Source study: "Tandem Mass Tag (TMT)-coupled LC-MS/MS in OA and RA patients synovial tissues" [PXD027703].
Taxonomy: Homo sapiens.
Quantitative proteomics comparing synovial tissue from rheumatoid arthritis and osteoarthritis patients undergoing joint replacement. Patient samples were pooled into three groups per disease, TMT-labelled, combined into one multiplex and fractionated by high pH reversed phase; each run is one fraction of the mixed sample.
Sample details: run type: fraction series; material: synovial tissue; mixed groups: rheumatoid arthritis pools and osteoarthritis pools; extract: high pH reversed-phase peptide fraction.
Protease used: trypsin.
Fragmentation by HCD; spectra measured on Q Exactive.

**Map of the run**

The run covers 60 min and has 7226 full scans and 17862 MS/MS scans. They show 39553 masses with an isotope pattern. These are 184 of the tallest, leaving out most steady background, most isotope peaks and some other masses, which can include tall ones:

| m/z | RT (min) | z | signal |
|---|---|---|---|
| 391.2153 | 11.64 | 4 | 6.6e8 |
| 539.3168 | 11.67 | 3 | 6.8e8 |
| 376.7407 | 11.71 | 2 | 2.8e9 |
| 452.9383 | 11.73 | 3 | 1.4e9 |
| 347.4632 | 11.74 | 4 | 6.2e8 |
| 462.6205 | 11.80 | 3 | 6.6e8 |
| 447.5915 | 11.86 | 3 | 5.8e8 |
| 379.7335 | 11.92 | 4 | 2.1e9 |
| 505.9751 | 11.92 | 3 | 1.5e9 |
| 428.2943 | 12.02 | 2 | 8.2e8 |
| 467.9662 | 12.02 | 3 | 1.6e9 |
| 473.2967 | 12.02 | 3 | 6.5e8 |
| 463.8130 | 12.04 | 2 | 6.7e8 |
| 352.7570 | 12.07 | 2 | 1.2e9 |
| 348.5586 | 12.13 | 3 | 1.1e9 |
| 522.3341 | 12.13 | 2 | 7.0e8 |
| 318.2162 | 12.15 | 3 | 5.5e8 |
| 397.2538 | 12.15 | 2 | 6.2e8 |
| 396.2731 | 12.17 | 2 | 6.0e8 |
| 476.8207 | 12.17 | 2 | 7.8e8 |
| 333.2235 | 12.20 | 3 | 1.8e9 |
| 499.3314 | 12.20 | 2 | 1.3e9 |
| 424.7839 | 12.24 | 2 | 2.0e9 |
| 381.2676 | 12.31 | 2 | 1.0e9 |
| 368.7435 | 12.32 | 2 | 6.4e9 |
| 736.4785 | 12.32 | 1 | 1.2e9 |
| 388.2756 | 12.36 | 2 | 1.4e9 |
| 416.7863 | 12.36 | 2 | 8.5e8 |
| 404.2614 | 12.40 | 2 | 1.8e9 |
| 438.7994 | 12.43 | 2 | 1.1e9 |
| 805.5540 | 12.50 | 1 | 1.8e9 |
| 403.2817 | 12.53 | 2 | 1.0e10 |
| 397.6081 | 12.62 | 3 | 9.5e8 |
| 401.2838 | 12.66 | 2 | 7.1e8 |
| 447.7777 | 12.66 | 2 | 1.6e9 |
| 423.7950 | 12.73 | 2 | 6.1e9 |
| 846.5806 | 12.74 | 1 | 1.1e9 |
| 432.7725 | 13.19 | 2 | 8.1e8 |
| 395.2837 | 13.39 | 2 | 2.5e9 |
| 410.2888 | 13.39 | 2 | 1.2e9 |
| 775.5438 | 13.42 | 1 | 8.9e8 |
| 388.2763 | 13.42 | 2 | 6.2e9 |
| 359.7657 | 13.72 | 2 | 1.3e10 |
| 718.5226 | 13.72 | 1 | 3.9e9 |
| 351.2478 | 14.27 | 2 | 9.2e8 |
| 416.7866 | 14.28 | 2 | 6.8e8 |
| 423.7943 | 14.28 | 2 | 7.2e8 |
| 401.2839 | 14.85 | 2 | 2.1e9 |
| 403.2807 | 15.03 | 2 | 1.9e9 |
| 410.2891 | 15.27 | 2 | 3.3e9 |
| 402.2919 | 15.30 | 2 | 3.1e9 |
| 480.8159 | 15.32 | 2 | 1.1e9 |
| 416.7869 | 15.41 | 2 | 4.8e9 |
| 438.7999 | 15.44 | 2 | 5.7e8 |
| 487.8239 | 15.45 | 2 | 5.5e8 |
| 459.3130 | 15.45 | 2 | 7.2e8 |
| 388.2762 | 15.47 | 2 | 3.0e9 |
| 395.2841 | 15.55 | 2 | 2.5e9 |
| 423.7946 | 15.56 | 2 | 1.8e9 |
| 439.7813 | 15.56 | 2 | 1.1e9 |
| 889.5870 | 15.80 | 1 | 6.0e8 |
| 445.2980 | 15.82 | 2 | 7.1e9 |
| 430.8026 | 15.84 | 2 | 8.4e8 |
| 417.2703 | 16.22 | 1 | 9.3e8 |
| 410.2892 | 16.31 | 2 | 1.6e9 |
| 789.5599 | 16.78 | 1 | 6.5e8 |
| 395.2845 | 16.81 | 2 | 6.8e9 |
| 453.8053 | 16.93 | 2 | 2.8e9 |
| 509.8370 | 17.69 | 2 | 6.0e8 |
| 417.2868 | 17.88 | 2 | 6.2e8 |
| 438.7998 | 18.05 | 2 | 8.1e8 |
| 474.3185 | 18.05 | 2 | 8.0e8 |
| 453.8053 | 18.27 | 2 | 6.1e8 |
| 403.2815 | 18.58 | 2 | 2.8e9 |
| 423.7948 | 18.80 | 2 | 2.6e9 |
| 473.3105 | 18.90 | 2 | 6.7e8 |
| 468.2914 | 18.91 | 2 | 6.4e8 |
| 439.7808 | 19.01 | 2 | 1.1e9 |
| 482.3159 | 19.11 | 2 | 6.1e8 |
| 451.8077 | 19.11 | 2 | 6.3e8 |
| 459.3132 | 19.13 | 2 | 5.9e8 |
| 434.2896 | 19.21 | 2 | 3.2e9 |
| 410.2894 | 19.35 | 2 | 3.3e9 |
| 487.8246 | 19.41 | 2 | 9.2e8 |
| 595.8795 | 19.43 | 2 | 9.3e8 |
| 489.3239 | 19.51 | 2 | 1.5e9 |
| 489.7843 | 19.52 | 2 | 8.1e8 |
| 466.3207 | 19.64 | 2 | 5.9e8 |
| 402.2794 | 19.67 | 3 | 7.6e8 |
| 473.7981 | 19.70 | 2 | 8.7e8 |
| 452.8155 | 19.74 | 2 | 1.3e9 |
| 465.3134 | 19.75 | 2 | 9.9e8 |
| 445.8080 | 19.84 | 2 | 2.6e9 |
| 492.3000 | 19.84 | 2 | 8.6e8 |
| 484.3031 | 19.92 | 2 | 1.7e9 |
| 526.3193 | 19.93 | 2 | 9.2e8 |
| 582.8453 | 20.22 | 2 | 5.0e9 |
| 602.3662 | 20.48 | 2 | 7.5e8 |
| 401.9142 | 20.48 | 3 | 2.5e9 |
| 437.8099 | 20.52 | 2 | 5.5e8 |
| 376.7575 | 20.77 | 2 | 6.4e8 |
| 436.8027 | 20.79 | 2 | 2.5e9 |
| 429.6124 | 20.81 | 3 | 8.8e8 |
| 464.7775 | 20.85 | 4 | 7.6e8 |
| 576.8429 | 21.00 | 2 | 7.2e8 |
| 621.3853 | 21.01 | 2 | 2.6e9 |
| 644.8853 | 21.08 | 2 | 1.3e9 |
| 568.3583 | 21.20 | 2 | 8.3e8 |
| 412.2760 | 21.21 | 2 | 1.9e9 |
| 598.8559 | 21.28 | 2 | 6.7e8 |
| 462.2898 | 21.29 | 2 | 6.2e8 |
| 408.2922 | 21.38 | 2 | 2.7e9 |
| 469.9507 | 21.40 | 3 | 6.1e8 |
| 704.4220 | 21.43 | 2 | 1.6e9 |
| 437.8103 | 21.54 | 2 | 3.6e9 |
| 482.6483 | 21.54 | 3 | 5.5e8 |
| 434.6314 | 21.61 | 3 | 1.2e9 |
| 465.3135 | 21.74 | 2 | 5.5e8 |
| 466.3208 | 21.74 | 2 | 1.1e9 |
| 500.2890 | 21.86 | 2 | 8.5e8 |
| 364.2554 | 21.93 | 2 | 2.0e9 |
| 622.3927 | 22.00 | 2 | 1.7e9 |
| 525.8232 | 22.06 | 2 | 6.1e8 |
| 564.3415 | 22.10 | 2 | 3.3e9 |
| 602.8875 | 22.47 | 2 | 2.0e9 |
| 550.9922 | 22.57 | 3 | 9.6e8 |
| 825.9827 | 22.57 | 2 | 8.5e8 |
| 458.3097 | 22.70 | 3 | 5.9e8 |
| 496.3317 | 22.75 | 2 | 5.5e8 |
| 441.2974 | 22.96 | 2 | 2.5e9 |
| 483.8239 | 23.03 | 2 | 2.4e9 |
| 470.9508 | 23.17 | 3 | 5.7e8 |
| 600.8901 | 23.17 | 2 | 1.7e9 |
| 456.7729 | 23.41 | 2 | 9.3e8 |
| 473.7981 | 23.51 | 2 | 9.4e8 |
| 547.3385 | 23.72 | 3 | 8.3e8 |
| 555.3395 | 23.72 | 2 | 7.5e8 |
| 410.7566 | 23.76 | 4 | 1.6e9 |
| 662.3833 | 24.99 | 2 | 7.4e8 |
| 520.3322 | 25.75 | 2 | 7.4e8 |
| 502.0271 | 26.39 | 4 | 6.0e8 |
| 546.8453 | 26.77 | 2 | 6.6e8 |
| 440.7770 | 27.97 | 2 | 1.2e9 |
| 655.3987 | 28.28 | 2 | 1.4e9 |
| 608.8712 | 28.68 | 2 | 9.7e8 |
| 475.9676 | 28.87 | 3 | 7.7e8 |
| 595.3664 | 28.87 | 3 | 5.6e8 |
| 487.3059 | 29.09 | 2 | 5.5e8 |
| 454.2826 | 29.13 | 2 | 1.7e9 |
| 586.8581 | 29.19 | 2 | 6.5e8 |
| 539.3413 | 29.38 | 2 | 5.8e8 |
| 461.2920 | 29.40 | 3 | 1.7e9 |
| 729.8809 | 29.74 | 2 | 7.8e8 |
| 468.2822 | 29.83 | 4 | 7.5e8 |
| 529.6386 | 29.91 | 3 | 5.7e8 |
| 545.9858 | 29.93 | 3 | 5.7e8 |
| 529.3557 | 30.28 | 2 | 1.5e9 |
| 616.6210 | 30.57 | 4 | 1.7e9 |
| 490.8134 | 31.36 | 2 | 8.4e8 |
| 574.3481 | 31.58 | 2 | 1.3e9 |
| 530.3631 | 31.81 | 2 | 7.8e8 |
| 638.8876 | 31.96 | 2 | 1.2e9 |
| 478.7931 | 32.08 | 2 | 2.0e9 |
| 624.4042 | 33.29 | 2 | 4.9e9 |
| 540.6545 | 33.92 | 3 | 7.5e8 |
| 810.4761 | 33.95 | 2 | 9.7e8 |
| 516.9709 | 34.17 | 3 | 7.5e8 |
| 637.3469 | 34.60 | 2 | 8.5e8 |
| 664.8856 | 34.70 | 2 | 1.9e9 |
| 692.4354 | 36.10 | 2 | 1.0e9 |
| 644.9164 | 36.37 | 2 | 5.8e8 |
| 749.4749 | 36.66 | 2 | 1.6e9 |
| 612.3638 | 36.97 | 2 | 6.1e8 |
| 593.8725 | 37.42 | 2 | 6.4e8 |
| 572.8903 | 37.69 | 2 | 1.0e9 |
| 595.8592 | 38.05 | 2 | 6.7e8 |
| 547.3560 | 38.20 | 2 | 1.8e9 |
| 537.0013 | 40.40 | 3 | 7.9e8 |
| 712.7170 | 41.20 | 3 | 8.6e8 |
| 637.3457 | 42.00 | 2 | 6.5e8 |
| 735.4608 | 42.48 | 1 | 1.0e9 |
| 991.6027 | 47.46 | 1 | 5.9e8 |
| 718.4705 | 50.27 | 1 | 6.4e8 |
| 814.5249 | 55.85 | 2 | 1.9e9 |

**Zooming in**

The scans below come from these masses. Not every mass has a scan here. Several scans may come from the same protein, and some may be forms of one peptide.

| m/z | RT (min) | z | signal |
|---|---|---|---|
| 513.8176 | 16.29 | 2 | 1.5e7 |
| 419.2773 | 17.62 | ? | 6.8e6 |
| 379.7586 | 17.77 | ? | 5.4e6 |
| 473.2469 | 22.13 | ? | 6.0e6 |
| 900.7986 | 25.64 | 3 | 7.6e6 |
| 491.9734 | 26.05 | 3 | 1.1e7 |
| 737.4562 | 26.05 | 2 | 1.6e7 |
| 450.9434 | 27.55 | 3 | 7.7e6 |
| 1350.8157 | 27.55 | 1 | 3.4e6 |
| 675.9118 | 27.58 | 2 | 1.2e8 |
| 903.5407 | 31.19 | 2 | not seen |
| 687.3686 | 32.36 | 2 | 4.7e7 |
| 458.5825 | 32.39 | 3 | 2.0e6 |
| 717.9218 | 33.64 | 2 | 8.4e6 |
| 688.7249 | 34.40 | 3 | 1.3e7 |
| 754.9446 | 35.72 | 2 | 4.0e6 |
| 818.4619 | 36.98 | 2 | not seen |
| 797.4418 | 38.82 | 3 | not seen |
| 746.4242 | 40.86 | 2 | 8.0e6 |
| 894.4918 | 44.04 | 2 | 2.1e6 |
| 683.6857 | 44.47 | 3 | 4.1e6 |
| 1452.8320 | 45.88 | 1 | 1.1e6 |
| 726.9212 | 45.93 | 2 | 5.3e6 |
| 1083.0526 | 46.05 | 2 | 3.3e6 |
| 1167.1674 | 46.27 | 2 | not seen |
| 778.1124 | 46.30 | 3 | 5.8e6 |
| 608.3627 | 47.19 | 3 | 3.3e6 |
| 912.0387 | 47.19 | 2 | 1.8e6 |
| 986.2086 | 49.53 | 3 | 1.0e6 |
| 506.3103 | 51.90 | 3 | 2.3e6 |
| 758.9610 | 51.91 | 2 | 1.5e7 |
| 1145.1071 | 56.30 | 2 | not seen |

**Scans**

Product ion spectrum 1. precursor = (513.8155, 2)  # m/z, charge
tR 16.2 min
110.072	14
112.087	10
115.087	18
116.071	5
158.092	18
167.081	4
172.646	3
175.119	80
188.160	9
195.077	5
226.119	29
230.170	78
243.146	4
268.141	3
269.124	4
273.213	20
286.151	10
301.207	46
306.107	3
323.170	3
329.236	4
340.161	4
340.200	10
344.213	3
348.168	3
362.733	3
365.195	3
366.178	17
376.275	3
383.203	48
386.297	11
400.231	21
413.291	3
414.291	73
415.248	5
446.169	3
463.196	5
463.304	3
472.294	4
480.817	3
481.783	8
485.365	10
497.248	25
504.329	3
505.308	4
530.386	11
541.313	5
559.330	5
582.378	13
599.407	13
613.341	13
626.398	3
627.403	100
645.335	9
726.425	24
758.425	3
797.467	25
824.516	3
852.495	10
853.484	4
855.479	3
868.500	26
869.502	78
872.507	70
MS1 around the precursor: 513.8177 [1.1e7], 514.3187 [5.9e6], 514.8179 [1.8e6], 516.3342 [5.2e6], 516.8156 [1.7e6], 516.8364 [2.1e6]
Shortlist: not identified

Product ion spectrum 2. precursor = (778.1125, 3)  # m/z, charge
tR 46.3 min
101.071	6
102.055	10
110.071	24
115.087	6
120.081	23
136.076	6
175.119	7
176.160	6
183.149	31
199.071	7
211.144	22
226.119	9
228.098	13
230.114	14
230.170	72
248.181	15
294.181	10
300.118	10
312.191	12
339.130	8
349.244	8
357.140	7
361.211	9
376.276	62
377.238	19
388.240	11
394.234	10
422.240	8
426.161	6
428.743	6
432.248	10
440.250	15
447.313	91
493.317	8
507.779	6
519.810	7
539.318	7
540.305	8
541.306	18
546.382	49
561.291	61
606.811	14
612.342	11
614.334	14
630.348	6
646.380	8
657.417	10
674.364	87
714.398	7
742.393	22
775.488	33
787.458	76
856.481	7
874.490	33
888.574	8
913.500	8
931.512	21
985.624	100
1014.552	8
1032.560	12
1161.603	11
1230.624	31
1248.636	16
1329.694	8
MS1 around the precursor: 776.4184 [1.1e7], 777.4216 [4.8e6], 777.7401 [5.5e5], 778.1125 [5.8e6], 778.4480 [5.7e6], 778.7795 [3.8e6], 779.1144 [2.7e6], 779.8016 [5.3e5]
Shortlist:
#1 (+229.16)-MAEILSGTESVPLTQVAK(+229.16) | confident
What each peak is:
  101.071 Q immonium
  102.055 E immonium
  183.149 int. PL-CO
  211.144 int. PL
  230.114 int. TQ
  230.170 whole tag
  294.181 int. PLT-H2O
  312.191 int. PLT
  361.211 b1
  376.276 y1
  432.248 b2
  440.250 int. PLTQ
  447.313 y2
  493.317 y7++
  539.318 int. PLTQV
  546.382 y3
  561.291 b3
  657.417 y4-NH3
  775.488 y5
  787.458 b5
  856.481 b6-H2O
  874.490 b6
  888.574 y6
  913.500 b7-H2O
  931.512 b7
  985.624 y7
  1014.552 b8-H2O
  1032.560 b8
  1161.603 b9
  1230.624 b10-H2O
  1248.636 b10
  1329.694 b11-H2O

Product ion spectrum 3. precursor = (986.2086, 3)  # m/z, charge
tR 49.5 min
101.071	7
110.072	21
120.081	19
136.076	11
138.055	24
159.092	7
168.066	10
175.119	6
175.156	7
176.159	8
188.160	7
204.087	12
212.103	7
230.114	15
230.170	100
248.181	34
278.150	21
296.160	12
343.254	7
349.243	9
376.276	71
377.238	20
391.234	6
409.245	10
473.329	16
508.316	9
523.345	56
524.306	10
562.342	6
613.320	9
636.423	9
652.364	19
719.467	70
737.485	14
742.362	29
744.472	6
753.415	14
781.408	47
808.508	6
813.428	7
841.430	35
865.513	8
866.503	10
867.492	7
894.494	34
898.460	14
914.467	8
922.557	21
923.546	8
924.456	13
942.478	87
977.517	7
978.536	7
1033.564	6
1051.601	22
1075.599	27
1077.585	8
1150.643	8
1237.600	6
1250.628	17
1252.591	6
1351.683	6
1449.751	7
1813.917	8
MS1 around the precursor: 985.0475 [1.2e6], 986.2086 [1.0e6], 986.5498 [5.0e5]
Shortlist:
#1 (+229.16)-GYYEVTPPTLVQTQVEGGATLFK(+229.16) | confident
What each peak is:
  101.071 Q immonium
  120.081 F immonium
  136.076 Y immonium
  212.103 int. QT-H2O
  230.114 int. QT
  230.170 whole tag
  278.150 int. TPP-H2O
  296.160 int. TPP
  376.276 y1
  409.245 int. PPTL
  508.316 int. PPTLV
  523.345 y2
  613.320 b3
  636.423 y3
  719.467 y4-H2O
  742.362 b4
  808.508 y5
  841.430 b5
  922.557 y7
  942.478 b6
  1051.601 y8

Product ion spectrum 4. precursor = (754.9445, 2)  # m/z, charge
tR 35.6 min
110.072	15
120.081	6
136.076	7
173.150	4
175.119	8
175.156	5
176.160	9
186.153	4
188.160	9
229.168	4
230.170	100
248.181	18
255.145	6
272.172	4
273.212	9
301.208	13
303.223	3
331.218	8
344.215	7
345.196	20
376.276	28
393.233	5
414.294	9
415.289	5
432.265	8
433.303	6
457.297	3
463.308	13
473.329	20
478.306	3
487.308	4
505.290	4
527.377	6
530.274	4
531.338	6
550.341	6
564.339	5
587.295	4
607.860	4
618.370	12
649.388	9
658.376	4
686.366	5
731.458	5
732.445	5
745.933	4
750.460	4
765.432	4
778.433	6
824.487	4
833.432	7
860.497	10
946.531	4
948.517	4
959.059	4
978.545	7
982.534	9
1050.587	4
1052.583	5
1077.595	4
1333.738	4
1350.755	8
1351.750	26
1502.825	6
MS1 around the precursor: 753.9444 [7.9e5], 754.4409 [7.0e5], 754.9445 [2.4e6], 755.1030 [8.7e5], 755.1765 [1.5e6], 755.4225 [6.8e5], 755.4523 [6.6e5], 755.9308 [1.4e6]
Shortlist:
#1 (+229.16)-TTVSLEWSK(+229.16) | confident
What each peak is:
  230.170 whole tag
  303.223 a1
  331.218 b1
  376.276 y1
  432.265 b2
  463.308 y2
  531.338 b3
  618.370 b4
  649.388 y3
  731.458 b5
  745.933 precursor-H2O++
  778.433 y4
  860.497 b6
  978.545 y6

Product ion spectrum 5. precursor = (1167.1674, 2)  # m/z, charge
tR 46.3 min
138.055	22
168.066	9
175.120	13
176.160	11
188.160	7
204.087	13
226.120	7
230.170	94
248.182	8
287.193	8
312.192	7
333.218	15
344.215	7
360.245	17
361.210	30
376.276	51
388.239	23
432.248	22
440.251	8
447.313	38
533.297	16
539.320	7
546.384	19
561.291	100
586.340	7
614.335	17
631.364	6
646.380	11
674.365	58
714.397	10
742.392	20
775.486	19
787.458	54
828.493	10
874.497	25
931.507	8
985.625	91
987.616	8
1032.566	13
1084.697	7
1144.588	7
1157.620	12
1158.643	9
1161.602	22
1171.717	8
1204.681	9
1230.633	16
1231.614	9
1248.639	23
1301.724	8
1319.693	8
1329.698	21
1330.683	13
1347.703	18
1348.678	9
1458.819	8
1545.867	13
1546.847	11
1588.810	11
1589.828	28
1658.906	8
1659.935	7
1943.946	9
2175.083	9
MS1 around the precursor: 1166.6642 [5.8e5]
Shortlist:
#1 (+229.16)-MAEILSGTESVPLTQVAK(+229.16) with an M+1 precursor | confident
What each peak is:
  230.170 whole tag
  312.192 int. PLT
  333.218 a1
  361.210 b1
  376.276 y1
  432.248 b2
  440.251 int. PLTQ
  447.313 y2
  533.297 a3
  539.320 int. PLTQV
  546.384 y3
  561.291 b3
  775.486 y5
  787.458 b5
  874.497 b6
  931.507 b7
  985.625 y7
  1032.566 b8
  1084.697 y8
  1161.602 b9
  1171.717 y9
  1230.633 b10-H2O
  1248.639 b10
  1329.698 b11-H2O
  1347.703 b11
  1458.819 y12
  1545.867 y13
  1658.906 b14

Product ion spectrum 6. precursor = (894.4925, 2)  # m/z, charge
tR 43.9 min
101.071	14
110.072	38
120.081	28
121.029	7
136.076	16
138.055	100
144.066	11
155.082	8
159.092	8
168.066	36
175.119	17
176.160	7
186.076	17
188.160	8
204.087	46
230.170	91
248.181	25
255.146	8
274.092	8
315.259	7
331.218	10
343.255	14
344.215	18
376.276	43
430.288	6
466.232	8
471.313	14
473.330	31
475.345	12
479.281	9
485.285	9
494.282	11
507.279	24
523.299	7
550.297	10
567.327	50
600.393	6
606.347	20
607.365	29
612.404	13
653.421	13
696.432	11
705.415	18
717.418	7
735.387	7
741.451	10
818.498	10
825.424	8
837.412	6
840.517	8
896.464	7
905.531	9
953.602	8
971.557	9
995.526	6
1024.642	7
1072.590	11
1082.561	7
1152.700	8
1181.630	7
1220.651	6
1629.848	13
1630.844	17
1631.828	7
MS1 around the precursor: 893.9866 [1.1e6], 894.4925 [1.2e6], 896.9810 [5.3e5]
Shortlist:
#1 (+229.16)-NYVVLSWEPPTPR with an M+1 precursor | confident
What each peak is:
  136.076 Y immonium
  159.092 W immonium
  175.119 y1
  230.170 whole tag
  255.146 y2-NH3
  344.215 b1
  479.281 a2
  507.279 b2
  550.297 y5-NH3
  567.327 y5
  606.347 b3
  705.415 b4
  818.498 b5
  905.531 b6
  1082.561 y9
  1181.630 y10
  1220.651 b8

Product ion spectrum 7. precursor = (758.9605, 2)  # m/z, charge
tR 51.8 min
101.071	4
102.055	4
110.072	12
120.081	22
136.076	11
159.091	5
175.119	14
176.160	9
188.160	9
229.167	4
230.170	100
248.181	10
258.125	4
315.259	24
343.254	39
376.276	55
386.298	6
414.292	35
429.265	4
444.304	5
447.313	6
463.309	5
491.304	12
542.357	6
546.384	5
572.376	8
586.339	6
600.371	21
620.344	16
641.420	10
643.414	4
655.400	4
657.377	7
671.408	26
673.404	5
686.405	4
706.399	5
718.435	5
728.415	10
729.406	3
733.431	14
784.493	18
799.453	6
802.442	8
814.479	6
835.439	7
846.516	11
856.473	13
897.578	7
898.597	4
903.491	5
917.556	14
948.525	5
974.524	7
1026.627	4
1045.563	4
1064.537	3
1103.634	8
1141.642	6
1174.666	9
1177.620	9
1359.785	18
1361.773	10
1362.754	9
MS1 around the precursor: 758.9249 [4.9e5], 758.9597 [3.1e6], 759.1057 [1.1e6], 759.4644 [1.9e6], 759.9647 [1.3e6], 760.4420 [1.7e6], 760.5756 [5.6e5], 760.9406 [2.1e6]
Shortlist:
#1 (+229.16)-LAWALIEDK(+229.16) | confident
What each peak is:
  102.055 E immonium
  159.091 W immonium
  230.170 whole tag
  258.125 int. AW
  315.259 a1
  343.254 b1
  376.276 y1
  386.298 a2
  414.292 b2
  491.304 y2
  572.376 a3
  600.371 b3
  620.344 y3
  643.414 a4
  671.408 b4
  733.431 y4
  784.493 b5
  846.516 y5
  897.578 b6
  917.556 y6
  1026.627 b7
  1103.634 y7
  1141.642 b8
  1174.666 y8

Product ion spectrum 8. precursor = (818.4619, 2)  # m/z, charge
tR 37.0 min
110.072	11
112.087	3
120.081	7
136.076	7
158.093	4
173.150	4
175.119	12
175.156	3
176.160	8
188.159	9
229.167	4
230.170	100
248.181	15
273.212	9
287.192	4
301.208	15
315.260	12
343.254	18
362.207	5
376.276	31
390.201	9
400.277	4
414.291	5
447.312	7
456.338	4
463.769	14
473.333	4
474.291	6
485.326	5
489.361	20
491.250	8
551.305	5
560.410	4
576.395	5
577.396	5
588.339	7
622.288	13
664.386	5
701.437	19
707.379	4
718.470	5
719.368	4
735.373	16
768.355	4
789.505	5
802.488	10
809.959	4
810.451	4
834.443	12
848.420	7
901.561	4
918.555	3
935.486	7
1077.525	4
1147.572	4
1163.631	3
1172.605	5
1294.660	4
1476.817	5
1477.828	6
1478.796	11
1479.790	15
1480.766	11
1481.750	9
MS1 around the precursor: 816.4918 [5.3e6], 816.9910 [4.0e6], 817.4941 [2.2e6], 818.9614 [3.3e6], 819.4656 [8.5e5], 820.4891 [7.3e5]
Shortlist:
#1 (+229.16)-C(+57.02)TMLVTPDLK(+229.16) | confident
What each peak is:
  230.170 whole tag
  362.207 a1
  376.276 y1
  390.201 b1
  489.361 y2
  491.250 b2
  622.288 b3
  701.437 y4
  707.379 a4
  735.373 b4
  802.488 y5
  809.959 precursor-NH3++
  834.443 b5
  901.561 y6
  935.486 b6
  1147.572 b8
Probably co-isolated: (+229.16)-IMNMEAGTLAK(+229.16), charge 2, m/z 818.96; its peaks: y2 447.312, b3 588.339, y5 718.470, y6 789.505, b5 848.420, b8 1077.525, y9 1163.631

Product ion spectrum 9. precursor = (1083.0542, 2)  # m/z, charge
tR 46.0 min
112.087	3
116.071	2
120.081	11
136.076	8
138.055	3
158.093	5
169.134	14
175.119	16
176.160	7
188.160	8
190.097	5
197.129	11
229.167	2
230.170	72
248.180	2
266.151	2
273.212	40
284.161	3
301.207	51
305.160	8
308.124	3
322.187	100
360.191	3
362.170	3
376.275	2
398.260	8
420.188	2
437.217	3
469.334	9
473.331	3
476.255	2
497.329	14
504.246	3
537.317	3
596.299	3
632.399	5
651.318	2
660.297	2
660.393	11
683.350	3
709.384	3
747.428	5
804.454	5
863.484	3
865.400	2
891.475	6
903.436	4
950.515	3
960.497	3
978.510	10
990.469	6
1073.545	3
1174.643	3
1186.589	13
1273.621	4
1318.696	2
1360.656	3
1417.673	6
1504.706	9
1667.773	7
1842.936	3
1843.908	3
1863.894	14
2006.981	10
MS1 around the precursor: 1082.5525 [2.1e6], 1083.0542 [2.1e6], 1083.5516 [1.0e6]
Shortlist:
#1 (+229.16)-APVYSGSSPVSGYFVDFR with an M+1 precursor | confident
What each peak is:
  112.087 R-NH3 immonium
  120.081 F immonium
  136.076 Y immonium
  158.093 y1-NH3
  169.134 int. PV-CO
  175.119 y1
  197.129 int. PV
  230.170 whole tag
  266.151 int. SPV-H2O
  273.212 a1
  284.161 int. SPV
  301.207 b1
  305.160 y2-NH3
  308.124 int. YSG
  322.187 y2
  360.191 int. PVY
  362.170 int. FVD
  398.260 b2
  420.188 y3-NH3
  437.217 y3
  469.334 a3
  497.329 b3
  504.246 int. PVYSG
  632.399 a4
  651.318 int. PVSGYF
  660.393 b4
  683.350 y5
  747.428 b5
  804.454 b6
  863.484 a7
  891.475 b7
  903.436 y7
  950.515 a8
  960.497 b8-H2O
  978.510 b8
  990.469 y8
  1073.545 precursor-H2O++
  1186.589 y10
  1273.621 y11
  1318.696 b12
  1360.656 y12
  1417.673 y13
  1504.706 y14
  1667.773 y15
  1863.894 y17

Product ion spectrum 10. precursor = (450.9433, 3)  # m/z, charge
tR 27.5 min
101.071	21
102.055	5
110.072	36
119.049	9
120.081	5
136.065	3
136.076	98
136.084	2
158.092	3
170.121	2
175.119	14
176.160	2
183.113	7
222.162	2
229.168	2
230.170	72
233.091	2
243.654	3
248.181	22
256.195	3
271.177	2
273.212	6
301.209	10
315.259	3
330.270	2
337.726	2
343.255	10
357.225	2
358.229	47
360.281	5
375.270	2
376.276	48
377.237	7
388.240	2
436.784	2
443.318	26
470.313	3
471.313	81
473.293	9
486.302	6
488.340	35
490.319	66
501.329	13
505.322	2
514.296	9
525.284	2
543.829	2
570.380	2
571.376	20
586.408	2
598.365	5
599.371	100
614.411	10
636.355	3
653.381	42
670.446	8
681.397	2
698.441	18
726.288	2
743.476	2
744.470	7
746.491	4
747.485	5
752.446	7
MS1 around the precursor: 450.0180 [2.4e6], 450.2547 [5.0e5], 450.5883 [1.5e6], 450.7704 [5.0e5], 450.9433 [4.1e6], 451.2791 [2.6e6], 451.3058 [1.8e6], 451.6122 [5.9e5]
Shortlist:
#1 (+229.16)-AGLQVYNK(+229.16) | confident
What each peak is:
  101.071 Q immonium
  136.076 Y immonium
  230.170 whole tag
  273.212 a1
  301.209 b1
  358.229 b2
  376.276 y1
  443.318 a3
  471.313 b3
  473.293 y2-NH3
  490.319 y2
  571.376 a4
  599.371 b4
  636.355 y3-NH3
  653.381 y3
  670.446 a5
  698.441 b5
  752.446 y4

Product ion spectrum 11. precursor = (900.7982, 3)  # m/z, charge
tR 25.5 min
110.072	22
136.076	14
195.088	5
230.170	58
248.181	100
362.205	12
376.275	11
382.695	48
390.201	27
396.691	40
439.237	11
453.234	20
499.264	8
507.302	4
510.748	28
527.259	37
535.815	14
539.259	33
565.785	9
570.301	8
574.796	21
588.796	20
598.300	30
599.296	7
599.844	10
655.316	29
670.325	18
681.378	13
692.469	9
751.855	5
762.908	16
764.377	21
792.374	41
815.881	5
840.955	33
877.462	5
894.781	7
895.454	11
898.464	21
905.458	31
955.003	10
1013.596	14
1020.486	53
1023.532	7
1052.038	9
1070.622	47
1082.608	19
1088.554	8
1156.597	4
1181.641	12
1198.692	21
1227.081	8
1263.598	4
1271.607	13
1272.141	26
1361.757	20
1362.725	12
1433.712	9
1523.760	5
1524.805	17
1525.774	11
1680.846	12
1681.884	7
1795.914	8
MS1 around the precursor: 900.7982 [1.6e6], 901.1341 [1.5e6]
Shortlist: unknown

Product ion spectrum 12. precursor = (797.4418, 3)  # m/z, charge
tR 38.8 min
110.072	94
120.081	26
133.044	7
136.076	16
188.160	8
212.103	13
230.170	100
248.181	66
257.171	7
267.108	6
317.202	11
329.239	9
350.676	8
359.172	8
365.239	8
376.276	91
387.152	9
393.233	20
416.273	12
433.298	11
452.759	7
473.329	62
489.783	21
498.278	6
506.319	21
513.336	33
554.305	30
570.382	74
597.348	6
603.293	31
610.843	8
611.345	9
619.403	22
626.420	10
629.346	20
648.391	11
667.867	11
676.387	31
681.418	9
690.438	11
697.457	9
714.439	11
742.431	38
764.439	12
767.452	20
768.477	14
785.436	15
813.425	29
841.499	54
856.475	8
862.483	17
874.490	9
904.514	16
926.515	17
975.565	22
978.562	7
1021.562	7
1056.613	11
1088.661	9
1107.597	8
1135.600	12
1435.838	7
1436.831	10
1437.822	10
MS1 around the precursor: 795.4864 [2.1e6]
Shortlist:
#1 (+229.16)-SPAGSIVHELNPNFQPPK(+229.16) | probable
What each peak is:
  110.072 H immonium
  120.081 F immonium
  212.103 int. NP
  230.170 whole tag
  267.108 int. HE
  317.202 b1
  359.172 int. PNF
  376.276 y1
  473.329 y2
  489.783 b8++
  554.305 b9++
  570.382 y3
  610.843 b10++
  611.345 b10++ 13C
  629.346 b5
  667.867 b11++
  681.418 y4-NH3
  714.439 a6
  742.431 b6
  841.499 b7
  978.562 b8
  1056.613 y7
  1107.597 b9

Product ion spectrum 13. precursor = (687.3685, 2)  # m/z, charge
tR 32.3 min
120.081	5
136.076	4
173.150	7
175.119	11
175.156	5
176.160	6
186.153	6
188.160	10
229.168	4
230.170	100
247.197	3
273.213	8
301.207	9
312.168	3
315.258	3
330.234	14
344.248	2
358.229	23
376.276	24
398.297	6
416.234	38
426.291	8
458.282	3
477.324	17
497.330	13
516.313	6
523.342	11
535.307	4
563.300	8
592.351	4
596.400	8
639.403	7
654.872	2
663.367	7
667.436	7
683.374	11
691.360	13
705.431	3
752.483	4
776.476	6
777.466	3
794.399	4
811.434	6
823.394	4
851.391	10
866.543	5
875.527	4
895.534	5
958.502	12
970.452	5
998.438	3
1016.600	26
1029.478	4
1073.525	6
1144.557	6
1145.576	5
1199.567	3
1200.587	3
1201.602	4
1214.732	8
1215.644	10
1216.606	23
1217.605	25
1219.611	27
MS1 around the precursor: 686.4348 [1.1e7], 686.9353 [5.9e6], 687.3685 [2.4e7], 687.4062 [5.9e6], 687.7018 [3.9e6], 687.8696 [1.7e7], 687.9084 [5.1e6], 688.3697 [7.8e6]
Shortlist:
#1 (+229.16)-ADFQC(+57.02)FK(+229.16) | confident
What each peak is:
  120.081 F immonium
  230.170 whole tag
  273.213 a1
  301.207 b1
  376.276 y1
  416.234 b2
  523.342 y2
  535.307 a3
  563.300 b3
  663.367 a4
  683.374 y3
  691.360 b4
  794.399 y4-NH3
  811.434 y4
  823.394 a5
  851.391 b5
  958.502 y5
  1073.525 y6

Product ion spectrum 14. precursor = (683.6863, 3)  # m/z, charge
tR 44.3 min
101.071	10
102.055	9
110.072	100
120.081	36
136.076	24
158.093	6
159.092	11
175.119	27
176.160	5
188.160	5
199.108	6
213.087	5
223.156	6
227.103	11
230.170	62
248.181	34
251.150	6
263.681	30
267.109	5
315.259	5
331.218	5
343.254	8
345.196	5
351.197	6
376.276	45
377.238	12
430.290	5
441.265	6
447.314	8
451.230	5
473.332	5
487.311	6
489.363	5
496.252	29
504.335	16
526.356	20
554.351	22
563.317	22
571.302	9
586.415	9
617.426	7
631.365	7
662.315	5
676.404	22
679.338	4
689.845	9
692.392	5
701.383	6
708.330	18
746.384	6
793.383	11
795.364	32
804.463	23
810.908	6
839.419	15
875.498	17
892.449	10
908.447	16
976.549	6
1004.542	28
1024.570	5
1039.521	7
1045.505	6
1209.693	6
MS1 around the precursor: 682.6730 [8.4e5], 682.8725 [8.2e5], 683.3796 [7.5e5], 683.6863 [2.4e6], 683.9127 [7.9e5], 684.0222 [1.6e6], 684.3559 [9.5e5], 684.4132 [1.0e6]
Shortlist:
#1 (+229.16)-FWLQAEHLSPDASYR | confident
What each peak is:
  101.071 Q immonium
  102.055 E immonium
  110.072 H immonium
  120.081 F immonium
  136.076 Y immonium
  158.093 y1-NH3
  159.092 W immonium
  175.119 y1
  213.087 int. PD
  223.156 int. HL-CO
  230.170 whole tag
  251.150 int. HL
  267.109 int. EH
  377.238 b1
  451.230 int. AEHL
  496.252 y4
  563.317 b2
  571.302 b7++
  676.404 b3
  708.330 y6
  795.364 y7
  804.463 b4
  875.498 b5
  908.447 y8
  976.549 a6
  1004.542 b6
  1045.505 y9

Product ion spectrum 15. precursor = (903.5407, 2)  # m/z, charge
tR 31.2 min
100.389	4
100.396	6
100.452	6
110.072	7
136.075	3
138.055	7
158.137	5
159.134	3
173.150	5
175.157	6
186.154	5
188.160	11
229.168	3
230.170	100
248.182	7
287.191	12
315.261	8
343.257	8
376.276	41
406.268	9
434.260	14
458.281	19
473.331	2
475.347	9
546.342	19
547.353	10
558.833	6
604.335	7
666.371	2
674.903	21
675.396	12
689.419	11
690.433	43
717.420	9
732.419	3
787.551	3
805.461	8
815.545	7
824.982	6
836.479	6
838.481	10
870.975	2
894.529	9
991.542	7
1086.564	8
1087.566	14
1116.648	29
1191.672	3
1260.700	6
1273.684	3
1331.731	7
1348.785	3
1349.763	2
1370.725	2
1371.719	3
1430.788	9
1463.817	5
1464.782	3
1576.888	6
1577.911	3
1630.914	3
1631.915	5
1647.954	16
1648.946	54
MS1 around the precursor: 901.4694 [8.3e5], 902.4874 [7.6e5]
Shortlist:
#1 (+229.16)-IDK(+229.16)WDGSAVK(+229.16) | confident
What each peak is:
  230.170 whole tag
  315.261 a1
  343.257 b1
  376.276 y1
  458.281 b2
  475.347 y2
  558.833 b5++
  666.371 b8++
  674.903 y8++
  690.433 y5
  732.419 y9++
  787.551 a3
  805.461 y6
  815.545 b3
  894.529 precursor-H2O++
  991.542 y7
  1116.648 b5
  1260.700 b7
  1331.731 b8
  1348.785 y8
  1430.788 b9
  1463.817 y9

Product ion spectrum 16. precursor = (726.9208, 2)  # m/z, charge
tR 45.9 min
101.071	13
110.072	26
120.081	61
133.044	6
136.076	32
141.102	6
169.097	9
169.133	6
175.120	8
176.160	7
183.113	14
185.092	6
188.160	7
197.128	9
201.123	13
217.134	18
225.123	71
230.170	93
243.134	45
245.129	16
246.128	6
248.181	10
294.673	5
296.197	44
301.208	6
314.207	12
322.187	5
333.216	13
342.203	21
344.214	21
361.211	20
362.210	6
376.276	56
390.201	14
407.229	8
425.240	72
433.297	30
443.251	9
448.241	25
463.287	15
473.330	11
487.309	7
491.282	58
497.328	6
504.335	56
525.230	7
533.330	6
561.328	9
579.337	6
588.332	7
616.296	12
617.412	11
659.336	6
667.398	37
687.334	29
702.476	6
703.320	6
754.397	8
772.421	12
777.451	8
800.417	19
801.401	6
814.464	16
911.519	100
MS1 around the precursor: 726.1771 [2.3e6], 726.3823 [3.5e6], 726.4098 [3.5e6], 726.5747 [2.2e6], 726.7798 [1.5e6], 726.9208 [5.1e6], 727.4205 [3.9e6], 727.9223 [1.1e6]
Shortlist:
#1 (+42.01)-SLVTVPFYQK(+229.16) | confident
What each peak is:
  101.071 Q immonium
  120.081 F immonium
  136.076 Y immonium
  169.133 int. VP-CO
  183.113 int. VT-H2O
  197.128 int. VP
  201.123 int. VT
  217.134 int. PF-CO
  225.123 b2-H2O
  230.170 whole tag
  243.134 b2
  245.129 int. PF
  314.207 a3
  342.203 b3
  376.276 y1
  425.240 b4-H2O
  443.251 b4
  487.309 y2-NH3
  504.335 y2
  667.398 y3
  814.464 y4
  911.519 y5

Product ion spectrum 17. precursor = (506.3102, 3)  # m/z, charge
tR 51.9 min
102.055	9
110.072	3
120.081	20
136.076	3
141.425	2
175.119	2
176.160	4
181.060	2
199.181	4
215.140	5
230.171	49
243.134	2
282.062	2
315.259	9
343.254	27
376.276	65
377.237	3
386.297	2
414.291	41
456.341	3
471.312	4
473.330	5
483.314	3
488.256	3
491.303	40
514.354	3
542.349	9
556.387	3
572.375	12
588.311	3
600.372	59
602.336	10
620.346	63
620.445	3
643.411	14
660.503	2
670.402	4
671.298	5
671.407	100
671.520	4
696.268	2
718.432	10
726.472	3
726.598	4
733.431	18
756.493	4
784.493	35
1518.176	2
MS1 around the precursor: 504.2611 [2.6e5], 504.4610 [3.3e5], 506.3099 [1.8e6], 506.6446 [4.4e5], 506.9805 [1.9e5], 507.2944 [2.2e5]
The same neutral mass as scan 7, in a different charge state and at about the same time. Shared peaks include scan 7's b2, b3, b4, b5, y1, y2, y3 and y4.
Shortlist:
#1 (+229.16)-LAWALIEDK(+229.16) | confident
What each peak is:
  102.055 E immonium
  215.140 int. IE-CO
  230.171 whole tag
  243.134 int. IE
  315.259 a1
  343.254 b1
  376.276 y1
  386.297 a2
  414.291 b2
  491.303 y2
  572.375 a3
  600.372 b3
  602.336 y3-H2O
  620.346 y3
  643.411 a4
  671.407 b4
  733.431 y4
  756.493 a5
  784.493 b5

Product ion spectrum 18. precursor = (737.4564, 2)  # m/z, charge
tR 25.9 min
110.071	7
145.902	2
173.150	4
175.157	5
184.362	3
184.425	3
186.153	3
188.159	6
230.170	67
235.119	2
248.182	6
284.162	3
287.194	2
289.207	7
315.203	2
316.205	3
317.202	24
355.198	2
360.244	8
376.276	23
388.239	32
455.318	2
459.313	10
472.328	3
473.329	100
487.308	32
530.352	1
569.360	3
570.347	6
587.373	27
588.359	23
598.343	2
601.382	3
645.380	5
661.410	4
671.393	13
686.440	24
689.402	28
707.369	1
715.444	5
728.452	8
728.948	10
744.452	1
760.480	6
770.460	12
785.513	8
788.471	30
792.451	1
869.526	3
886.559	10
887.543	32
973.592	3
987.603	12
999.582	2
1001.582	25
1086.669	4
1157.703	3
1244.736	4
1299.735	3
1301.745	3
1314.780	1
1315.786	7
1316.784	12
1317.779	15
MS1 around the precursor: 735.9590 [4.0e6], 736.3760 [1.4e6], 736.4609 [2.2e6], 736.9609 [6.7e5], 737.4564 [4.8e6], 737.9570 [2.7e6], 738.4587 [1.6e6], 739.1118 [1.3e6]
Shortlist:
#1 (+229.16)-SAVTTVVNPK(+229.16) | confident
What each peak is:
  230.170 whole tag
  289.207 a1
  317.202 b1
  360.244 a2
  376.276 y1
  388.239 b2
  455.318 y2-H2O
  459.313 a3
  473.329 y2
  487.308 b3
  569.360 y3-H2O
  570.347 b4-H2O
  587.373 y3
  588.359 b4
  661.410 a5
  671.393 b5-H2O
  686.440 y4
  689.402 b5
  728.452 precursor-H2O++
  728.948 precursor-NH3++
  760.480 a6
  770.460 b6-H2O
  785.513 y5
  788.471 b6
  869.526 b7-H2O
  886.559 y6
  887.543 b7
  973.592 a8
  987.603 y7
  1001.582 b8
  1086.669 y8
  1157.703 y9

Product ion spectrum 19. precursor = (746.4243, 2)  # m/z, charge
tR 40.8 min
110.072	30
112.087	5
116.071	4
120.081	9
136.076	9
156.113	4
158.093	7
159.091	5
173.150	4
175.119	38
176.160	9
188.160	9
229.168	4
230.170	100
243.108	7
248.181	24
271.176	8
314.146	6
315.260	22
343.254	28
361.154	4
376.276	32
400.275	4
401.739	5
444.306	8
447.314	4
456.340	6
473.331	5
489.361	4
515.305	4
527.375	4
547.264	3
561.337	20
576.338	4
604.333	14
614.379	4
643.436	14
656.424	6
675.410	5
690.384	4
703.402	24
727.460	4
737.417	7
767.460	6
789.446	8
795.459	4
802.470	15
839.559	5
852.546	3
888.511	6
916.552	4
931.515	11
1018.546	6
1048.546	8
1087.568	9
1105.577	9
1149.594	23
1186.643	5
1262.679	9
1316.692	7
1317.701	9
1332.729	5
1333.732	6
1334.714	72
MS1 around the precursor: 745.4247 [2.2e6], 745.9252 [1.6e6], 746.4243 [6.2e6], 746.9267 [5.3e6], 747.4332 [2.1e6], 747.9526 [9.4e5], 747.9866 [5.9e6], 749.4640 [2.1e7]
Shortlist:
#1 (+229.16)-LTC(+57.02)VVESSVLR | confident
What each peak is:
  112.087 R-NH3 immonium
  158.093 y1-NH3
  175.119 y1
  230.170 whole tag
  271.176 y2-NH3
  315.260 a1
  343.254 b1
  361.154 int. TC(+57.02)V
  444.306 b2
  561.337 y5
  576.338 a3
  604.333 b3
  675.410 a4
  690.384 y6
  703.402 b4
  737.417 precursor-H2O++
  789.446 y7
  802.470 b5
  888.511 y8
  931.515 b6
  1018.546 b7
  1048.546 y9
  1087.568 b8-H2O
  1105.577 b8
  1149.594 y10
  1186.643 b9-H2O

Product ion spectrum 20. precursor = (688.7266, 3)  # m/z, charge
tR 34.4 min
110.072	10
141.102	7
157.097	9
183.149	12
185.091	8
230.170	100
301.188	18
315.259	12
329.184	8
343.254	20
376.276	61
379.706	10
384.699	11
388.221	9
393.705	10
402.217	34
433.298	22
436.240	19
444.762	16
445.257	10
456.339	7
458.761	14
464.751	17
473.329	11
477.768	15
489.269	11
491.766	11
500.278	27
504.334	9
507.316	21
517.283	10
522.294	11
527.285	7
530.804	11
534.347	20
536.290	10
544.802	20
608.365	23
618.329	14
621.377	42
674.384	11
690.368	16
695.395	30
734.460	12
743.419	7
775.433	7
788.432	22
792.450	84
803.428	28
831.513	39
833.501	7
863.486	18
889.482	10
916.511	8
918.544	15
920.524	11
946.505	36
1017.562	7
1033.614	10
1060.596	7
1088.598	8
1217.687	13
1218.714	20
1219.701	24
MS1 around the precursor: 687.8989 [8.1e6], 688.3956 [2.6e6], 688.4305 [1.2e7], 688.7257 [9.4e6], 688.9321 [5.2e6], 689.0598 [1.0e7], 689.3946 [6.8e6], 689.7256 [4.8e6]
Shortlist: no peptide assigned

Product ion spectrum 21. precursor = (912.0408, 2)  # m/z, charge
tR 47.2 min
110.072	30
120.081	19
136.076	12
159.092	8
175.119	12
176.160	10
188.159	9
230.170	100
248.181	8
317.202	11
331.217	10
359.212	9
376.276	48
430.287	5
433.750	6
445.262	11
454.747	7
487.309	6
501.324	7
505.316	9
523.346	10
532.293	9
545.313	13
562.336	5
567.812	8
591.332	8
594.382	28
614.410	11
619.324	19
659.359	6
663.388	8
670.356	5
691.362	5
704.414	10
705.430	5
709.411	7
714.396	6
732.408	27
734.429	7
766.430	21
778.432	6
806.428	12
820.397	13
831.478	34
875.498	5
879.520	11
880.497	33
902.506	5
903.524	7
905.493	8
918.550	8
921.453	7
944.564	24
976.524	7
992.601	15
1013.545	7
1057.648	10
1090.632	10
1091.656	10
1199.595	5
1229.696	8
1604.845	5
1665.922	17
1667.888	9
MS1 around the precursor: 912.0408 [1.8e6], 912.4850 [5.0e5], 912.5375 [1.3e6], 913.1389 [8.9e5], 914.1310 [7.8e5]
Shortlist:
#1 (+229.16)-SQSSLVLIGDAFK(+229.16) | confident
What each peak is:
  120.081 F immonium
  230.170 whole tag
  317.202 b1
  376.276 y1
  445.262 b2
  523.346 y2
  532.293 b3
  591.332 a4
  594.382 y3
  619.324 b4
  704.414 a5
  709.411 y4
  714.396 b5-H2O
  732.408 b5
  766.430 y5
  831.478 b6
  879.520 y6
  903.524 precursor-NH3++
  944.564 b7
  992.601 y7
  1057.648 b8
  1091.656 y8
  1229.696 b10

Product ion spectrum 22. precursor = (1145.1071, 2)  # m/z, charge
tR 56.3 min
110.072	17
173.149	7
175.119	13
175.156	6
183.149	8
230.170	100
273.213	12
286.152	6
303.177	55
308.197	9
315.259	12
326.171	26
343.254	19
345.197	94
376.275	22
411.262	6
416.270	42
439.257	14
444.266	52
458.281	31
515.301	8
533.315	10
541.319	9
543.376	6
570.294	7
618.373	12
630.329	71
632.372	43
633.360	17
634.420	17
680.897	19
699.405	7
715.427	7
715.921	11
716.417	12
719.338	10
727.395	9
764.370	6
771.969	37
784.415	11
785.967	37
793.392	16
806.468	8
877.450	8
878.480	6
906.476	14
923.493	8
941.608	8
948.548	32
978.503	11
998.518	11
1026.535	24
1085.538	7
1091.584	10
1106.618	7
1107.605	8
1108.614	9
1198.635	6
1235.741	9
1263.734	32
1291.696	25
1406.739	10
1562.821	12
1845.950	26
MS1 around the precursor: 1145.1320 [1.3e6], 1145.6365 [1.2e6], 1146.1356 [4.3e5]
Shortlist:
#1 (+229.16)-DVPWGVDSLITLAFQDQR | confident
What each peak is:
  175.119 y1
  230.170 whole tag
  286.152 y2-NH3
  303.177 y2
  345.197 b1
  416.270 a2
  444.266 b2
  541.319 b3
  699.405 a4
  727.395 b4
  764.370 y6
  784.415 b5
  877.450 y7
  923.493 y16++
  978.503 y8
  998.518 b7
  1085.538 b8
  1091.584 y9
  1198.635 b9
  1291.696 y11
  1406.739 y12
  1562.821 y14
  1845.950 y16

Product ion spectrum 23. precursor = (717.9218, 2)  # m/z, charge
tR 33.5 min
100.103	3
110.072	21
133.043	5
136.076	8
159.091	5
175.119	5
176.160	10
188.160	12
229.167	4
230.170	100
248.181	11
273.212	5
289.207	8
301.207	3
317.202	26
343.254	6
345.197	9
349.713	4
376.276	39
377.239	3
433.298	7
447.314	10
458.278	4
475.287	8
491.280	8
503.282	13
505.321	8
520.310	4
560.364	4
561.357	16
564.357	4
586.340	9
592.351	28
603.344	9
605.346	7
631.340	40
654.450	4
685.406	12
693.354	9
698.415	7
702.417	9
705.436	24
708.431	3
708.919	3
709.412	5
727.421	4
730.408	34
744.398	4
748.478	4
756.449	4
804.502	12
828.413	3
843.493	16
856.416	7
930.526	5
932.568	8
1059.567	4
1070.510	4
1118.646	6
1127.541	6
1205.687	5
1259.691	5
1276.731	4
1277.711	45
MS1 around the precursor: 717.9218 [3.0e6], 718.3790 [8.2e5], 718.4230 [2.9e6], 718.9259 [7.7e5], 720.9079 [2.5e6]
Shortlist:
#1 (+229.16)-SWQVISEK(+229.16) | confident
What each peak is:
  159.091 W immonium
  230.170 whole tag
  289.207 a1
  317.202 b1
  376.276 y1
  475.287 a2
  503.282 b2
  505.321 y2
  592.351 y3
  603.344 a3
  631.340 b3
  702.417 a4
  705.436 y4
  708.919 precursor-H2O++
  709.412 precursor-NH3++
  730.408 b4
  804.502 y5
  843.493 b5
  930.526 b6
  932.568 y6
  1059.567 b7
  1118.646 y7

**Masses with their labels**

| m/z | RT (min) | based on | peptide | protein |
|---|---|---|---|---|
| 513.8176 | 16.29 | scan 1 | not assigned | - |
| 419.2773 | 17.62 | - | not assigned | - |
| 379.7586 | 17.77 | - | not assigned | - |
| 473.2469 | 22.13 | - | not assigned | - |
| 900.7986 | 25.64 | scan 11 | not assigned | - |
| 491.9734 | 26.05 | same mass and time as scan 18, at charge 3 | (+229.16)-SAVTTVVNPK(+229.16) | ITGB1 |
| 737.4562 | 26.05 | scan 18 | (+229.16)-SAVTTVVNPK(+229.16) | ITGB1 |
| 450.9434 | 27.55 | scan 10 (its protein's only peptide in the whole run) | (+229.16)-AGLQVYNK(+229.16) | CD59 (rests on one peptide) |
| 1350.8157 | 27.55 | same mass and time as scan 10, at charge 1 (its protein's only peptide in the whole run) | (+229.16)-AGLQVYNK(+229.16) | CD59 (rests on one peptide) |
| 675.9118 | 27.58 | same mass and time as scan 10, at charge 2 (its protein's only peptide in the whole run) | (+229.16)-AGLQVYNK(+229.16) | CD59 (rests on one peptide) |
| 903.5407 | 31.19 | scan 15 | (+229.16)-IDK(+229.16)WDGSAVK(+229.16) | SPCS2 |
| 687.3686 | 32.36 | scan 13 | (+229.16)-ADFQC(+57.02)FK(+229.16) | COL15A1 |
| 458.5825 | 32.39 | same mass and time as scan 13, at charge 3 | (+229.16)-ADFQC(+57.02)FK(+229.16) | COL15A1 |
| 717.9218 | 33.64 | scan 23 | (+229.16)-SWQVISEK(+229.16) | TTN |
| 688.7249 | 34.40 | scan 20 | not assigned | - |
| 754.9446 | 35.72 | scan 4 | (+229.16)-TTVSLEWSK(+229.16) | TTN |
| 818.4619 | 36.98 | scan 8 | (+229.16)-C(+57.02)TMLVTPDLK(+229.16) | MYOM2 |
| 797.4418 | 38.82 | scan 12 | (+229.16)-SPAGSIVHELNPNFQPPK(+229.16) | NARS1 |
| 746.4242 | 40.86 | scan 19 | (+229.16)-LTC(+57.02)VVESSVLR | TTN |
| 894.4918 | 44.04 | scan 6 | (+229.16)-NYVVLSWEPPTPR with an M+1 precursor | MYOM2 |
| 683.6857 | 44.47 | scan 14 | (+229.16)-FWLQAEHLSPDASYR | MYOM2 |
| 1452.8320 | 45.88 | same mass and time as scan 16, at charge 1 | (+42.01)-SLVTVPFYQK(+229.16) | MYOM2 |
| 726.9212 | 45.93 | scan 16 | (+42.01)-SLVTVPFYQK(+229.16) | MYOM2 |
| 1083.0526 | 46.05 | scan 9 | (+229.16)-APVYSGSSPVSGYFVDFR with an M+1 precursor | MYOM2 |
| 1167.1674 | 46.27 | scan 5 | (+229.16)-MAEILSGTESVPLTQVAK(+229.16) with an M+1 precursor | TTN |
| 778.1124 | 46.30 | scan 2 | (+229.16)-MAEILSGTESVPLTQVAK(+229.16) | TTN |
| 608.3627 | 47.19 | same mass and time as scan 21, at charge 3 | (+229.16)-SQSSLVLIGDAFK(+229.16) | MYOM2 |
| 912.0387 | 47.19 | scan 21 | (+229.16)-SQSSLVLIGDAFK(+229.16) | MYOM2 |
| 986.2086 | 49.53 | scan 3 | (+229.16)-GYYEVTPPTLVQTQVEGGATLFK(+229.16) | NARS1 |
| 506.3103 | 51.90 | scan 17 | (+229.16)-LAWALIEDK(+229.16) | TTN |
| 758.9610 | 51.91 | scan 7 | (+229.16)-LAWALIEDK(+229.16) | TTN |
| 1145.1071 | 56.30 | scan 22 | (+229.16)-DVPWGVDSLITLAFQDQR | FSCN1 |

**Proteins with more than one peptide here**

- Scans 2, 4, 5, 7, 17, 19 and 23: 5 peptides of Titin (TTN, Q8WZ42). These scans cover residues 29024-29032, 29195-29203, 29421-29428, 32842-32859 and 33662-33672 of its 34350 residues.
- Scans 3 and 12: 2 peptides of Asparagine--tRNA ligase, cytoplasmic (NARS1, O43776). These scans cover residues 264-286 and 368-385 of its 548 residues.
- Scans 6, 8, 9, 14, 16 and 21: 6 peptides of Myomesin-2 (MYOM2, P54296). These scans cover residues 2-11, 299-308, 525-537, 835-852, 1034-1048 and 1099-1111 of its 1465 residues.